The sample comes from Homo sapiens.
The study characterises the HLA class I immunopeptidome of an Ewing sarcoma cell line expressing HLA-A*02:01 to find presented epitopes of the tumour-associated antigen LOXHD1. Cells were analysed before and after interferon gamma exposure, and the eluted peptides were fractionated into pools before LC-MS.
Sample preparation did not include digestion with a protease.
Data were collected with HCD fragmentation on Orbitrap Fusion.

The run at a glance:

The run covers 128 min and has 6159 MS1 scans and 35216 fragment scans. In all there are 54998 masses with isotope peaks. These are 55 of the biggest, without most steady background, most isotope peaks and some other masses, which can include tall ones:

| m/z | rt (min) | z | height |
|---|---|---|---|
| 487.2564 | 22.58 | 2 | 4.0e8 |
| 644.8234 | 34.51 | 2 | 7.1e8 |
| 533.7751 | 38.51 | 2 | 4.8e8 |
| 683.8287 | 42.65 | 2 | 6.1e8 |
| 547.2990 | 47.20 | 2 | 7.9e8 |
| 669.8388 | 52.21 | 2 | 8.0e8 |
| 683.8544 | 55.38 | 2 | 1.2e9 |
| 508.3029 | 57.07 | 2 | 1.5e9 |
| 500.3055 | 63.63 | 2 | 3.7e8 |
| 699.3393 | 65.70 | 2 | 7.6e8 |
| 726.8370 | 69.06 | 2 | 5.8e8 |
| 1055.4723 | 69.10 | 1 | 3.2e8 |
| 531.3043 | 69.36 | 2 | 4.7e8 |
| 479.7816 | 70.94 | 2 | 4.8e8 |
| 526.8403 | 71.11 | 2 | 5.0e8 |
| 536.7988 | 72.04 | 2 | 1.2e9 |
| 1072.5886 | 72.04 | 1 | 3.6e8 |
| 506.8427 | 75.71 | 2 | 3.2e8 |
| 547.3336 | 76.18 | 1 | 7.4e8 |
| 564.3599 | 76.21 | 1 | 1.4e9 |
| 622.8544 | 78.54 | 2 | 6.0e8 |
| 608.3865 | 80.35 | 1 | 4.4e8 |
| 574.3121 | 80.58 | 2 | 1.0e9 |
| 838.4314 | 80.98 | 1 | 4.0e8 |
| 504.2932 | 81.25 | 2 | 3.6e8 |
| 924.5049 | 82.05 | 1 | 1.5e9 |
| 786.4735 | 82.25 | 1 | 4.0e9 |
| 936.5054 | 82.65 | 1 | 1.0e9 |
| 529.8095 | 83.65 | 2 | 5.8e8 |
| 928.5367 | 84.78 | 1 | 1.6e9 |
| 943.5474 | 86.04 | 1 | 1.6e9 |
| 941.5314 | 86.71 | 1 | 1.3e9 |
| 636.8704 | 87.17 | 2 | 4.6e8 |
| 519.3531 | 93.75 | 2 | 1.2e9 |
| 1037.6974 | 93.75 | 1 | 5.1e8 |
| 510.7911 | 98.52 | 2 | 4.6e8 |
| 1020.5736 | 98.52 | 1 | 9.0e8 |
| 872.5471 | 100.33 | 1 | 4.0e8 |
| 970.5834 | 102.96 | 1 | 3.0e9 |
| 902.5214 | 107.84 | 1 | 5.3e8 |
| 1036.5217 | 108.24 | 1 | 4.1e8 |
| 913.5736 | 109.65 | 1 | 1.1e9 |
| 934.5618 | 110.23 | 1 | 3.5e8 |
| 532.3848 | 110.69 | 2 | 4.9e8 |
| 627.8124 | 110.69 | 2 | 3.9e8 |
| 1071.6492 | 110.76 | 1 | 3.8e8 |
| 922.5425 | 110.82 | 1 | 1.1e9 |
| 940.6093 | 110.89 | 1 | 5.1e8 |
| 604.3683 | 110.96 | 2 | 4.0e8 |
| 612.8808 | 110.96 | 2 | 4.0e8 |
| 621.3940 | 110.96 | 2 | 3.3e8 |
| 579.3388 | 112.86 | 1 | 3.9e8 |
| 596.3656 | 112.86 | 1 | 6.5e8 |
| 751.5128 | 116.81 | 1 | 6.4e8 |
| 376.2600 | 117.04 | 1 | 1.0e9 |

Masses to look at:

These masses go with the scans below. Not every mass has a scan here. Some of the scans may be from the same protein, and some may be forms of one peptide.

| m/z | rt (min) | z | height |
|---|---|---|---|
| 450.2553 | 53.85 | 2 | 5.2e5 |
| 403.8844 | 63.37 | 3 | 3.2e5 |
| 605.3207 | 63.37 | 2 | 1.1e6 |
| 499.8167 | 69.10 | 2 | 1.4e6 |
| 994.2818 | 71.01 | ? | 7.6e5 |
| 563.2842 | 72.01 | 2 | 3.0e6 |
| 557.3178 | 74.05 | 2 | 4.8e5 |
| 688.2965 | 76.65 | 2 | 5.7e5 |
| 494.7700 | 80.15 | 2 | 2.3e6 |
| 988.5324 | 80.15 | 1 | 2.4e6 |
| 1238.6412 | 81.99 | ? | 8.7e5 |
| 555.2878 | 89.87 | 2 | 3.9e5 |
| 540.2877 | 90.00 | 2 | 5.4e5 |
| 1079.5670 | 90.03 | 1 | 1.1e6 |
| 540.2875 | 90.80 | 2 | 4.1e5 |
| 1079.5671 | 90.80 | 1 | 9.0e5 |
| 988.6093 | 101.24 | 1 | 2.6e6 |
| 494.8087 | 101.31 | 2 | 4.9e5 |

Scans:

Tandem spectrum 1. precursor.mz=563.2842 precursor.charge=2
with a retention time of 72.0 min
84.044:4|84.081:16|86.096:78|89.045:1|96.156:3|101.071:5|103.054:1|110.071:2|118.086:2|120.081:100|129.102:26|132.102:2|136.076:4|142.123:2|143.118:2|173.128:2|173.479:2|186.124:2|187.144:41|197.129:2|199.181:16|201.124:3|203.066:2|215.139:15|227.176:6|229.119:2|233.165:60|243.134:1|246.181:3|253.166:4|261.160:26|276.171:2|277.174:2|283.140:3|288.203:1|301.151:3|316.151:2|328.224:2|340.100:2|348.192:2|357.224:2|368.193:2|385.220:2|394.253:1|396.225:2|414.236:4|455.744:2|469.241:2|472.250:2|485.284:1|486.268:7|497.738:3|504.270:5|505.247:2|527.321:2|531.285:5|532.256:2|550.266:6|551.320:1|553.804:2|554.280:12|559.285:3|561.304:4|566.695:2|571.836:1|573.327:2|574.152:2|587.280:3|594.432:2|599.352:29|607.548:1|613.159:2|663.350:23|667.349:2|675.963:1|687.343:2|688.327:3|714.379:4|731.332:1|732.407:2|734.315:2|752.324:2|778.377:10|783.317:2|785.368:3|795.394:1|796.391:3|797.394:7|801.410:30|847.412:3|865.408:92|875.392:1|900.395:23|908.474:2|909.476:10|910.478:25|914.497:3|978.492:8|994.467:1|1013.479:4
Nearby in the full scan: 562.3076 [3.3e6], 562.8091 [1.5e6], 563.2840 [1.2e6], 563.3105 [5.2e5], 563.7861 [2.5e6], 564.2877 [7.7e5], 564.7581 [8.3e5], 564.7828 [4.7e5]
Rank 1: FLSDLRDM[Oxidation]L
Assignment confidence: 99%
Identified fragments:
imm(L/I)	86.10
imm(F)	120.08
y1	132.10
internal-LS-CO	173.13
internal-LS	201.12
internal-SD	203.07
internal-DL	229.12
a2	233.17
b2	261.16
internal-LSD	316.15
b3	348.19
internal-DLR	385.22
internal-SDLR	472.25
y4-CH4SO	486.27
b8²⁺	497.74
p-CH4SO²⁺	531.29
y4-H2O	532.26
y4	550.27
p-H2O²⁺	554.28
y5-CH4SO	599.35
y5	663.35
y6-CH4SO	714.38
b6	732.41
y6	778.38
y7-CH4SO	801.41
y7	865.41
y8-CH4SO	914.50
y8	978.49
b8	994.47
Probably co-isolated: TLLEDGTFKV/2 at m/z 561.81, with y1 118.09, b2 215.14, y2 246.18, b3 328.22, y5 551.32, y7 795.39, y8 908.47

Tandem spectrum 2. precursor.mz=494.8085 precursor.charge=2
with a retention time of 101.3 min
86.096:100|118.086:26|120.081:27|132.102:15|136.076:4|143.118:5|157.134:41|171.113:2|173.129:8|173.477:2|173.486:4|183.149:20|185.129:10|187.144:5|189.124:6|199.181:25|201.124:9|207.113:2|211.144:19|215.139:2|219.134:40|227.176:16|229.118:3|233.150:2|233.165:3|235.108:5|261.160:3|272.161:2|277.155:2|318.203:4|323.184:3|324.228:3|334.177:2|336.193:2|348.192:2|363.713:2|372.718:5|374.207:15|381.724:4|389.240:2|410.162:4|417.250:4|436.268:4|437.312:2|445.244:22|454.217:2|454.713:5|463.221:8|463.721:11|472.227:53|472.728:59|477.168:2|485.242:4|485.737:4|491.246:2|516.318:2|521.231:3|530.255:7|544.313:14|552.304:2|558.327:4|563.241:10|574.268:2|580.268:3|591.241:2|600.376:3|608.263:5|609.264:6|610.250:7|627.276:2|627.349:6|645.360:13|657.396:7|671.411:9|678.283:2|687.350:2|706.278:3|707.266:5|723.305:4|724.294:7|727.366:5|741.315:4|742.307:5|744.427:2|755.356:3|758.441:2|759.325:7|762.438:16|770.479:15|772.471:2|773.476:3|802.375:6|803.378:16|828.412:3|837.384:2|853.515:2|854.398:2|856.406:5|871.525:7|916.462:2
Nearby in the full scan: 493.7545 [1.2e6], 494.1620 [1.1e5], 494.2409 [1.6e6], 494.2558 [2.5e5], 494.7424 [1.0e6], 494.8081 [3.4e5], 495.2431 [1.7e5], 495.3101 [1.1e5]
Rank 1: LLPIYAVTV
Assignment confidence: 99%
Identified fragments:
imm(L/I)	86.10
y1	118.09
imm(Y)	136.08
a2	199.18
y2-H2O	201.12
y2	219.13
b2	227.18
internal-AVT	272.16
y3	318.20
b3	324.23
internal-YAV	334.18
internal-IYA	348.19
internal-PIY	374.21
y4	389.24
b4	437.31
internal-PIYA	445.24
internal-PIYAV	544.31
y5	552.30
b5	600.38
internal-PIYAVT	645.36
b6	671.41
y7-H2O	744.43
y7	762.44
b7	770.48
b8-H2O	853.52
b8	871.53

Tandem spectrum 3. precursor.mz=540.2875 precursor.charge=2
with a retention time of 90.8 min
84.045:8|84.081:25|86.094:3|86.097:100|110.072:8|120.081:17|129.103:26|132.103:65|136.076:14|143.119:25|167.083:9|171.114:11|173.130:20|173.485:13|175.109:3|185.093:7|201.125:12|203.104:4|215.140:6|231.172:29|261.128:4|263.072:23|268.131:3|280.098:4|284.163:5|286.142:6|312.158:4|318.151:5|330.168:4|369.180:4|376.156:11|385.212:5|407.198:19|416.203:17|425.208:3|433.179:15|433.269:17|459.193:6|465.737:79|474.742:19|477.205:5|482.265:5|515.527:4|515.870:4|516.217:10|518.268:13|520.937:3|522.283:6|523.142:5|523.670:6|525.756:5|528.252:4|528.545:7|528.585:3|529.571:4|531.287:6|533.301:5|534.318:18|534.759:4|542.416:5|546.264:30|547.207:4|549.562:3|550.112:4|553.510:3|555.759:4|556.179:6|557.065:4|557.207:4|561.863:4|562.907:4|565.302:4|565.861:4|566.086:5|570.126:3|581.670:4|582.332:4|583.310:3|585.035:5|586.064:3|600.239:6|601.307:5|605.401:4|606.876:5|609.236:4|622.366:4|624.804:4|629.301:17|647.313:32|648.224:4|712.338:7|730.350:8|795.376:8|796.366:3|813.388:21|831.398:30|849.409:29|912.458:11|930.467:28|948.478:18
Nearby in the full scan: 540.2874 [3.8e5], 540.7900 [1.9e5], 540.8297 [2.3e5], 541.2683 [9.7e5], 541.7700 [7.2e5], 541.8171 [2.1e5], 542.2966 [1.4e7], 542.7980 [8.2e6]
Rank 1: GLM[Oxidation]DLTTTVL
Assignment confidence: 99%
Identified fragments:
imm(L/I)	86.10
y1	132.10
a2	143.12
b2	171.11
internal-TV-CO	173.13
internal-TT-CO	175.11
internal-TT-H2O	185.09
internal-TV	201.13
internal-TT	203.10
internal-LT	215.14
y2	231.17
internal-LM[Oxidation]	261.13
internal-M[Oxidation]D	263.07
internal-DLT-H2O	312.16
b3	318.15
internal-DLT	330.17
b4-CH4SO	369.18
internal-LM[Oxidation]D	376.16
b4	433.18
y4	433.27
internal-M[Oxidation]DLT	477.21
b5-CH4SO	482.27
a5	518.27
b5-H2O	528.25
p-H2O²⁺	531.29
y5	534.32
b5	546.26
b6-CH4SO	583.31
b6-H2O	629.30
b6	647.31
b7-H2O	730.35
b8-H2O	831.40
b8	849.41
b9-H2O	930.47
b9	948.48

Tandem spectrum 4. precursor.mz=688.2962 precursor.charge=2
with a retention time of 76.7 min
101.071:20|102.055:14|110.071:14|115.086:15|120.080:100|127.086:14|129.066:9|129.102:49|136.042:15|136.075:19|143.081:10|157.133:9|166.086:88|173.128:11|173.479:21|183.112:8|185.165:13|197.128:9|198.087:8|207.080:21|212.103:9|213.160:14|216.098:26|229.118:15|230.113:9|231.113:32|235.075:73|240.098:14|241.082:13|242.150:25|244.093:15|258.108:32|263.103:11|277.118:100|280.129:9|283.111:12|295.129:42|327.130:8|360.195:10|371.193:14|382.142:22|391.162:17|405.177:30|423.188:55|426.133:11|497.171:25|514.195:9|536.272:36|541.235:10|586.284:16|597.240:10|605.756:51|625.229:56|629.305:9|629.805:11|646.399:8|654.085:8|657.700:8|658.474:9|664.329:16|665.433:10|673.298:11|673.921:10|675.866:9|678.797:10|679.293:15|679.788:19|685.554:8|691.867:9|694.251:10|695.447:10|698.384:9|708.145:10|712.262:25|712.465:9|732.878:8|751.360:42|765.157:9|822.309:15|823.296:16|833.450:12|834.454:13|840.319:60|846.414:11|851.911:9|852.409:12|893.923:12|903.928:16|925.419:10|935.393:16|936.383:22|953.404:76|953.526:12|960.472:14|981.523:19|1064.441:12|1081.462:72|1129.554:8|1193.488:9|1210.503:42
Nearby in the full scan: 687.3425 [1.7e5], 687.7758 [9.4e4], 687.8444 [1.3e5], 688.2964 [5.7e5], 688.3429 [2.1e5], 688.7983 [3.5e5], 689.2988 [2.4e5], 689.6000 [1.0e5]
Rank 1: SM[Oxidation]FDQSQIQEF
Assignment confidence: 99%
Identified fragments:
imm(Q)	101.07
imm(E)	102.06
imm(F)	120.08
y1	166.09
internal-QS-H2O	198.09
a2	207.08
internal-QS	216.10
internal-QE-CO	230.11
b2	235.08
internal-QE-H2O	240.10
internal-QI	242.15
internal-DQ	244.09
internal-QE	258.11
internal-FD	263.10
y2-H2O	277.12
y2	295.13
internal-IQE	371.19
b3	382.14
internal-FDQ	391.16
y3-H2O	405.18
y3	423.19
b4	497.17
y4	536.27
b5	625.23
y5	664.33
p-H2O²⁺	679.29
p-NH3²⁺	679.79
b6-H2O	694.25
b6	712.26
y6	751.36
b7-H2O	822.31
b7-NH3	823.30
b7	840.32
b8-H2O	935.39
b8-NH3	936.38
b8	953.40
b9-NH3	1064.44
b9	1081.46
b10-NH3	1193.49
b10	1210.50

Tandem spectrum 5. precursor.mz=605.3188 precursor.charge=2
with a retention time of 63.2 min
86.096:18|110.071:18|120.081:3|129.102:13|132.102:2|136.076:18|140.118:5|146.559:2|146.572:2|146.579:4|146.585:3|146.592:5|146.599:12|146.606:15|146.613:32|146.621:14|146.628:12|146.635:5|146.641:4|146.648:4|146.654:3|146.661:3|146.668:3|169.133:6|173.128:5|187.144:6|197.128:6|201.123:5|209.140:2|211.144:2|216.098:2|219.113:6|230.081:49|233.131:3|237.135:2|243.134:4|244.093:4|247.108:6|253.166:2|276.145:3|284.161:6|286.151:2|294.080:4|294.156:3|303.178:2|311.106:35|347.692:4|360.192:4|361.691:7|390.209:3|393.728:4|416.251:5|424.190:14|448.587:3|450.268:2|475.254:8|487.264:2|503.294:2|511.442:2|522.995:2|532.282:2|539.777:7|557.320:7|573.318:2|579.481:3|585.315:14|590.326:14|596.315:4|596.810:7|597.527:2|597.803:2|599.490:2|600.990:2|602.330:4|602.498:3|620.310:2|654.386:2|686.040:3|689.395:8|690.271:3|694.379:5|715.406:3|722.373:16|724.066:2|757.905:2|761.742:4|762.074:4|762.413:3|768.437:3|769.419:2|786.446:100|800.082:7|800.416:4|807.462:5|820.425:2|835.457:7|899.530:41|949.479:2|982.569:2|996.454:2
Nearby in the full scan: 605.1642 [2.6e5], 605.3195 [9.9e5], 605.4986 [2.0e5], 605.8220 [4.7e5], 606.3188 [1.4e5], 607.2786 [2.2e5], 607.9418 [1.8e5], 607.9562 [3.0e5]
Rank 1: YM[Oxidation]LPVSLSRGA
Assignment confidence: 99%
Identified fragments:
imm(L/I)	86.10
imm(Y)	136.08
b2-CH4SO	247.11
internal-PVS	284.16
y3-NH3	286.15
y3	303.18
b2	311.11
b3-CH4SO	360.19
y4	390.21
y8²⁺	393.73
b3	424.19
y9²⁺	450.27
y5	503.29
b9²⁺	532.28
p-CH4SO²⁺	573.32
y6	590.33
p-H2O²⁺	596.32
p-NH3²⁺	596.81
b5	620.31
y7	689.40
y8-H2O	768.44
y8-NH3	769.42
y8	786.45
b7	820.43
y9	899.53
y10-CH4SO	982.57

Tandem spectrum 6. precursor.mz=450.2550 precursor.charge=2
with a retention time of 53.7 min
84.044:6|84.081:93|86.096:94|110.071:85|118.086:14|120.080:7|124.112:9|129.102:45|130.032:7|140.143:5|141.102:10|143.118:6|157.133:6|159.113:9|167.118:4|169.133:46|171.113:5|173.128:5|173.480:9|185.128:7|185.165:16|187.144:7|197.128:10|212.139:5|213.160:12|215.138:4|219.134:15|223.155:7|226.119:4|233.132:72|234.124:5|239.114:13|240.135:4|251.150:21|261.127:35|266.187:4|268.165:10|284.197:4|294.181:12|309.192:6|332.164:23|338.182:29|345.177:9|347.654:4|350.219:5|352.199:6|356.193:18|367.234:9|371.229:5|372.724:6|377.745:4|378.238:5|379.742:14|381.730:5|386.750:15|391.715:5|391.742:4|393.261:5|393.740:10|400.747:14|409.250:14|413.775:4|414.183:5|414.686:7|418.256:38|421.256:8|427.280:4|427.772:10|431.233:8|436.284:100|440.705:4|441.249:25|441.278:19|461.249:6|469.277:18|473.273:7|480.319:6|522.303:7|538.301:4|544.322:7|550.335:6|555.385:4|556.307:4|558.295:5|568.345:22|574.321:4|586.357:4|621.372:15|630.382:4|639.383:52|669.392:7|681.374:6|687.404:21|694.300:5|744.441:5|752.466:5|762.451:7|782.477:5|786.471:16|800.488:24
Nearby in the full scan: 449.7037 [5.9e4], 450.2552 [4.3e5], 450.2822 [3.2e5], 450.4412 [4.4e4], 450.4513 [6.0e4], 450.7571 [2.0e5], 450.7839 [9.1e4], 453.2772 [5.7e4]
Rank 1: M[Oxidation]LAVLHTV
Assignment confidence: 99%
Identified fragments:
imm(L/I)	86.10
imm(H)	110.07
y1	118.09
b2-CH4SO	197.13
y2	219.13
a2	233.13
b2	261.13
b3-CH4SO	268.17
internal-LAV	284.20
b3	332.16
y3-H2O	338.18
internal-VLH	350.22
internal-LHT	352.20
y3	356.19
b4-CH4SO	367.23
b7²⁺	391.72
p-CH4SO²⁺	418.26
internal-AVLH	421.26
b4	431.23
p-H2O²⁺	441.25
y4	469.28
b5-CH4SO	480.32
b5	544.32
y5-H2O	550.34
y5	568.35
y6-H2O	621.37
y6	639.38
b6	681.37
y7	752.47

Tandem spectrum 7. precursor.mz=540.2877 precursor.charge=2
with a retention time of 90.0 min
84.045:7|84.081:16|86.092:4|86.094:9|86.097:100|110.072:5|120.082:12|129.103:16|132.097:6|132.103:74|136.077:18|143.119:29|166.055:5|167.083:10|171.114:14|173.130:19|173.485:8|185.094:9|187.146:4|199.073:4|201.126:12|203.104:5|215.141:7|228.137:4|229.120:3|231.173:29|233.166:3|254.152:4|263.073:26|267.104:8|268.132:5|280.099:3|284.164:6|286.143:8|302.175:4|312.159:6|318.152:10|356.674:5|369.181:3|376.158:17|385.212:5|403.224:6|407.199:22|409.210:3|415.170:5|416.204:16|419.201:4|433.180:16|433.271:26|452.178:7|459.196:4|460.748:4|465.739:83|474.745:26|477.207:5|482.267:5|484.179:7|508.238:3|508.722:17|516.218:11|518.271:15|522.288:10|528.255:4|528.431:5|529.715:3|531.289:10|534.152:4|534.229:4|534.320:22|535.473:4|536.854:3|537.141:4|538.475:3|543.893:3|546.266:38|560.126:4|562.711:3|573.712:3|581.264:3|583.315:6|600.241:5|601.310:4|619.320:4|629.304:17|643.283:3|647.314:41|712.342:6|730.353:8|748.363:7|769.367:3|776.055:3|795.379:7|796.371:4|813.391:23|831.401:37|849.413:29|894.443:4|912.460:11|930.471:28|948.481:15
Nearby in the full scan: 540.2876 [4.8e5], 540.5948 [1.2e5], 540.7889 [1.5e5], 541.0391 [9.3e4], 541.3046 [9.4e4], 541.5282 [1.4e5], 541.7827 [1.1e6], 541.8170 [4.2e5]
Same precursor as scan 3. Recurring here: scan 3's b5, b6, b8, b9, y1, y2, y4 and y5.
Rank 1: GLM[Oxidation]DLTTTVL
Assignment confidence: 99%
Identified fragments:
imm(L/I)	86.10
y1	132.10
a2	143.12
b2	171.11
internal-TV-CO	173.13
internal-TT-H2O	185.09
internal-LT-CO	187.15
internal-TV	201.13
internal-TT	203.10
internal-LT	215.14
internal-DL	229.12
y2	231.17
b3-CH4SO	254.15
internal-M[Oxidation]D	263.07
internal-TTV-H2O	284.16
internal-TTV	302.18
b3	318.15
b4-CH4SO	369.18
internal-LM[Oxidation]D	376.16
internal-TTTV	403.22
b4-H2O	415.17
b4	433.18
y4	433.27
internal-M[Oxidation]DLT	477.21
b5-CH4SO	482.27
a5	518.27
b5-H2O	528.26
p-H2O²⁺	531.29
y5	534.32
b5	546.27
b6-CH4SO	583.32
a6	619.32
b6-H2O	629.30
b6	647.31
b7-H2O	730.35
b7	748.36
b8-H2O	831.40
b8	849.41
b9-H2O	930.47
b9	948.48

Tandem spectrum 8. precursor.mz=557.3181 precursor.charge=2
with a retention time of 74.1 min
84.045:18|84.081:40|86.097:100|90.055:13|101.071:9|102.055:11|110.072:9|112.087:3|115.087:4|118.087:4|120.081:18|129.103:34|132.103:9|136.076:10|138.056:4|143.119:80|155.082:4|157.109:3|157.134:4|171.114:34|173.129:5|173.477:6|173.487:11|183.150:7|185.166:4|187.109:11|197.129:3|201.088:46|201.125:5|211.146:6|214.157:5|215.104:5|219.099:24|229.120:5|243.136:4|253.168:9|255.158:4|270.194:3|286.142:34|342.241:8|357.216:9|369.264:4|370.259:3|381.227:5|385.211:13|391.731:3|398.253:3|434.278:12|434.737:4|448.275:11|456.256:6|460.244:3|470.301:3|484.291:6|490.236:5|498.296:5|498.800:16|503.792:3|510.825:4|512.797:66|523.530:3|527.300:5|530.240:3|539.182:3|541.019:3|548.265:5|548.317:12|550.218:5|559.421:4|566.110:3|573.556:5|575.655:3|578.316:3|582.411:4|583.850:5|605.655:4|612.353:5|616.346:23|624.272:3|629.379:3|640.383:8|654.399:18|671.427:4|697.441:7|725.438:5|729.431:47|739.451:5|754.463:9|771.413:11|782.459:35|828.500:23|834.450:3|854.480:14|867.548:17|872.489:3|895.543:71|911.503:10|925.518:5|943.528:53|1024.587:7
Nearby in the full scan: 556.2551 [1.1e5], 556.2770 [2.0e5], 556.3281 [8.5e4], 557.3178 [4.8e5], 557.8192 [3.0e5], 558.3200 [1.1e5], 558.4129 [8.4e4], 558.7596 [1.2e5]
Rank 1: GLDVLRQIEA
Assignment confidence: 99%
Identified fragments:
imm(E-H2O)	84.05
imm(L/I)	86.10
y1	90.06
imm(Q)	101.07
imm(E)	102.06
imm(R-NH3)	112.09
a2	143.12
b2	171.11
internal-DV-CO	187.11
y2-H2O	201.09
internal-LD-CO	201.13
internal-DV	215.10
y2	219.10
internal-LD	229.12
internal-IE	243.14
internal-LR	270.19
b3	286.14
a4	357.22
internal-VLR	369.26
b4	385.21
b7²⁺	391.73
internal-LRQ	398.25
b8²⁺	448.28
y4	460.24
a5	470.30
internal-DVLR	484.29
b5	498.30
b9-H2O²⁺	503.79
b9²⁺	512.80
internal-RQIE	527.30
p-H2O²⁺	548.32
y5	616.35
b6	654.40
y6	729.43
a7	754.46
b7	782.46
y7	828.50
a8	867.55
b8	895.54
y8-H2O	925.52
y8	943.53
b9	1024.59

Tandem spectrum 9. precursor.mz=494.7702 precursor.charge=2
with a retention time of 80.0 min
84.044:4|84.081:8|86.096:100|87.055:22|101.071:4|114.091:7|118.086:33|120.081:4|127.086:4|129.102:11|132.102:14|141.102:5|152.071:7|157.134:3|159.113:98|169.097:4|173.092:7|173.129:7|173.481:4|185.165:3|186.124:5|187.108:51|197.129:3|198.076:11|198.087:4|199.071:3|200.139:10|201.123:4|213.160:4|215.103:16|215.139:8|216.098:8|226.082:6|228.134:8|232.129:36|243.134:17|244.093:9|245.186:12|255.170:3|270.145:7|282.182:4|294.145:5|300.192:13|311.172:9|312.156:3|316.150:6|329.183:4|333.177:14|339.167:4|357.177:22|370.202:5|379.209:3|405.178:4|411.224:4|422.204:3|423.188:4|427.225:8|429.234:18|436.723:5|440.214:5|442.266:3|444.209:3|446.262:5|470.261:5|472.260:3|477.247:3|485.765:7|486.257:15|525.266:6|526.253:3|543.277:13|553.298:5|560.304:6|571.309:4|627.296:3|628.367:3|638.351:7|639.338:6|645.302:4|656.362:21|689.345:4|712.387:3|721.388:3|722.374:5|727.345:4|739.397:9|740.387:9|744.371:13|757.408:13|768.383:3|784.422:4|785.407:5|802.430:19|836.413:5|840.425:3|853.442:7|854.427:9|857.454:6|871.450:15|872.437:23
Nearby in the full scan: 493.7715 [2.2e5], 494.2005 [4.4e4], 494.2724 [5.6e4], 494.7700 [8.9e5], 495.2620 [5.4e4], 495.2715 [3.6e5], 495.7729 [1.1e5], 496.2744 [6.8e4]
Rank 1: SVLENLTNV
Assignment confidence: 99%
Identified fragments:
imm(E-H2O)	84.04
imm(L/I)	86.10
imm(N)	87.06
y1	118.09
a2	159.11
b2-H2O	169.10
internal-VL-CO	185.17
b2	187.11
internal-LT-H2O	197.13
internal-TN-H2O	198.09
internal-NL-CO	200.14
internal-VL	213.16
y2-NH3	215.10
internal-LT	215.14
internal-TN	216.10
internal-EN-H2O	226.08
internal-NL	228.13
y2	232.13
internal-LE	243.13
internal-EN	244.09
b3-H2O	282.18
b3	300.19
internal-NLT-H2O	311.17
y3-NH3	316.15
internal-NLT	329.18
y3	333.18
internal-LEN-H2O	339.17
internal-LEN	357.18
b4-H2O	411.22
b4	429.23
y4	446.26
internal-LENL	470.26
p-H2O²⁺	485.77
p-NH3²⁺	486.26
b5-H2O	525.27
b5-NH3	526.25
b5	543.28
y5	560.30
a6	628.37
b6-H2O	638.35
b6-NH3	639.34
b6	656.36
y6	689.35
b7-H2O	739.40
b7-NH3	740.39
b7	757.41
y7-H2O	784.42
y7-NH3	785.41
y7	802.43
b8-H2O	853.44
b8-NH3	854.43
b8	871.45

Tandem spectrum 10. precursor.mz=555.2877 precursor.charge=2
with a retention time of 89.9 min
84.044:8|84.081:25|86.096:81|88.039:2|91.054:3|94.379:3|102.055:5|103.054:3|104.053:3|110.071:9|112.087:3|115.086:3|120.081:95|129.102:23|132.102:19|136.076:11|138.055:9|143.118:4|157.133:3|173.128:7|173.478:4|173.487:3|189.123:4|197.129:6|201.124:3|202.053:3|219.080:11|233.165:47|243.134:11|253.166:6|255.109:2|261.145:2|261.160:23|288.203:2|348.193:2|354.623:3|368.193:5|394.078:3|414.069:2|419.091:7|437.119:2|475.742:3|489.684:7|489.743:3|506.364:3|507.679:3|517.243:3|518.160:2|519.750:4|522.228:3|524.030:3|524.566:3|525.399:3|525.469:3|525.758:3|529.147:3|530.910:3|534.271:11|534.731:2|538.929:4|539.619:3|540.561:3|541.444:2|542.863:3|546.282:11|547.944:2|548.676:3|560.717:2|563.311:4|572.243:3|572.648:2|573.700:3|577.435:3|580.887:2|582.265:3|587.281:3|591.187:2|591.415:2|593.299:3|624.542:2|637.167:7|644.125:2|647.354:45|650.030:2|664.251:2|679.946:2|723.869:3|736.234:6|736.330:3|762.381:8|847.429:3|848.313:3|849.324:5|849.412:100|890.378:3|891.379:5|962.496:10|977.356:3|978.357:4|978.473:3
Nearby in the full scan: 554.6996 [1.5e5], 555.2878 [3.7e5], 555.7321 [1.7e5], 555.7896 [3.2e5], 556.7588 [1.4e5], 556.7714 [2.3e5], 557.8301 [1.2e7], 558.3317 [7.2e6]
Relative to scan 1, the neutral mass is about 15.99 Da lighter. The peaks in common include that scan's b2, b3 and y1. Shifted by that mass, divided by the ion's charge: scan 1's b8 to 978.47, b8²⁺ to 489.74, y4 to 534.27, y5 to 647.35, y6 to 762.38.
Rank 1: FLSDLRDML
Assignment confidence: 99%
Identified fragments:
imm(L/I)	86.10
imm(D)	88.04
imm(M)	104.05
imm(R-NH3)	112.09
imm(F)	120.08
y1	132.10
internal-LS-CO	173.13
internal-LS	201.12
a2	233.17
b2	261.16
b3	348.19
b8²⁺	489.74
y4-NH3	517.24
y4	534.27
p-H2O²⁺	546.28
y5	647.35
y6	762.38
b7	847.43
y7	849.41
y8	962.50
b8	978.47

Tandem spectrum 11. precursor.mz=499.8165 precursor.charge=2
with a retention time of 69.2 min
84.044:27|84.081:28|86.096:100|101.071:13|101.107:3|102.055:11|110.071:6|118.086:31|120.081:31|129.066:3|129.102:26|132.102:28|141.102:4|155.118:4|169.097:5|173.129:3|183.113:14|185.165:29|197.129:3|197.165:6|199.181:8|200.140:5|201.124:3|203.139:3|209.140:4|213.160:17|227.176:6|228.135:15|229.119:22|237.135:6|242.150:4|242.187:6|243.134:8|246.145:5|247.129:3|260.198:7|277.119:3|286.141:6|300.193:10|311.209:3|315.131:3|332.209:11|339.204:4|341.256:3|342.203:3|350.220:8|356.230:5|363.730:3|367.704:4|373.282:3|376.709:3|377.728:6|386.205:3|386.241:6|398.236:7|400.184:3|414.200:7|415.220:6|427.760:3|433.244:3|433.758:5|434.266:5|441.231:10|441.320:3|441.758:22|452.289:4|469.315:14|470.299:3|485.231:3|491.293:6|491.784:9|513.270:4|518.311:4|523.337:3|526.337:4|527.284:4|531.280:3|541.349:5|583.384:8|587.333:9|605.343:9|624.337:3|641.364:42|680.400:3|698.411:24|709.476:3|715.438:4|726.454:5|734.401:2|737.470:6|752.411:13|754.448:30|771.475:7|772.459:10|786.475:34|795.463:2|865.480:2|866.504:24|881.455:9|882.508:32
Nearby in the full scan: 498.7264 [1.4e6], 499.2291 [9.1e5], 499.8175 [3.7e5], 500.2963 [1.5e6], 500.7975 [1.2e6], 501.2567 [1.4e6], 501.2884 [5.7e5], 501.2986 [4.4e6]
Rank 1: VIAADGVLKI
Assignment confidence: 98%
Identified fragments:
imm(K-NH3)	84.08
imm(L/I)	86.10
imm(K)	101.11
y1	132.10
a2	185.17
b2	213.16
y2	260.20
internal-AADG	315.13
internal-VLK	341.26
y3	373.28
b9²⁺	434.27
b6	527.28
y7-NH3	698.41
y7	715.44
y8	786.48
Probably co-isolated: KLNIGDLQV/2 at m/z 500.30, with y1 118.09, b2 242.19, y2 246.15, b3 356.23, b4 469.32, b5 526.34, y5 531.28, b6 641.36, b7 754.45, b8 882.51

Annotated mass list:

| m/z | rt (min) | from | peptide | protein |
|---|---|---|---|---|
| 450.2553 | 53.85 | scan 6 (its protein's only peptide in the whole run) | M[Oxidation]LAVLHTV | ATG101 (rests on one peptide) |
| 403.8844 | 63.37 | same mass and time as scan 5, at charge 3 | YM[Oxidation]LPVSLSRGA | CDH20 |
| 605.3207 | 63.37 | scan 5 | YM[Oxidation]LPVSLSRGA | CDH20 |
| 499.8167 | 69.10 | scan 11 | VIAADGVLKI | MAP3K20 |
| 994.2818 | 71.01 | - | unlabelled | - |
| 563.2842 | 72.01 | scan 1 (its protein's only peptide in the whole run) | FLSDLRDM[Oxidation]L | NIF3L1 (rests on one peptide) |
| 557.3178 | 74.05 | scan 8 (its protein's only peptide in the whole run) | GLDVLRQIEA | PPIE (rests on one peptide) |
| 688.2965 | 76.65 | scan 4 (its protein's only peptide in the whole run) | SM[Oxidation]FDQSQIQEF | MYL10 (rests on one peptide) |
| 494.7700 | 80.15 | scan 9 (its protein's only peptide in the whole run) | SVLENLTNV | ACACB (rests on one peptide) |
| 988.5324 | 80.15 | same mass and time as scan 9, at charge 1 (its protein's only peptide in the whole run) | SVLENLTNV | ACACB (rests on one peptide) |
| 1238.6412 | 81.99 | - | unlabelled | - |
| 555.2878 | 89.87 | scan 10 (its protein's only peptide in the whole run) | FLSDLRDML | NIF3L1 (rests on one peptide) |
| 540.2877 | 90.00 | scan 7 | GLM[Oxidation]DLTTTVL | CDH20 |
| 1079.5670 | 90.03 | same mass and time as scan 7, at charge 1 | GLM[Oxidation]DLTTTVL | CDH20 |
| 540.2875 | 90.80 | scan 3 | GLM[Oxidation]DLTTTVL | CDH20 |
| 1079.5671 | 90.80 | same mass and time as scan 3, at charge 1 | GLM[Oxidation]DLTTTVL | CDH20 |
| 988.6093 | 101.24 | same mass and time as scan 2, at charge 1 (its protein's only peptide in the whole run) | LLPIYAVTV | APH1A (rests on one peptide) |
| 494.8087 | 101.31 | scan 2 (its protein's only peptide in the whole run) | LLPIYAVTV | APH1A (rests on one peptide) |

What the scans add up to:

- Scans 3, 5 and 7: 2 peptides of Cadherin-20 (CDH20, Q9HBT6). These scans cover residues 24-33 and 611-621 of its 801 residues.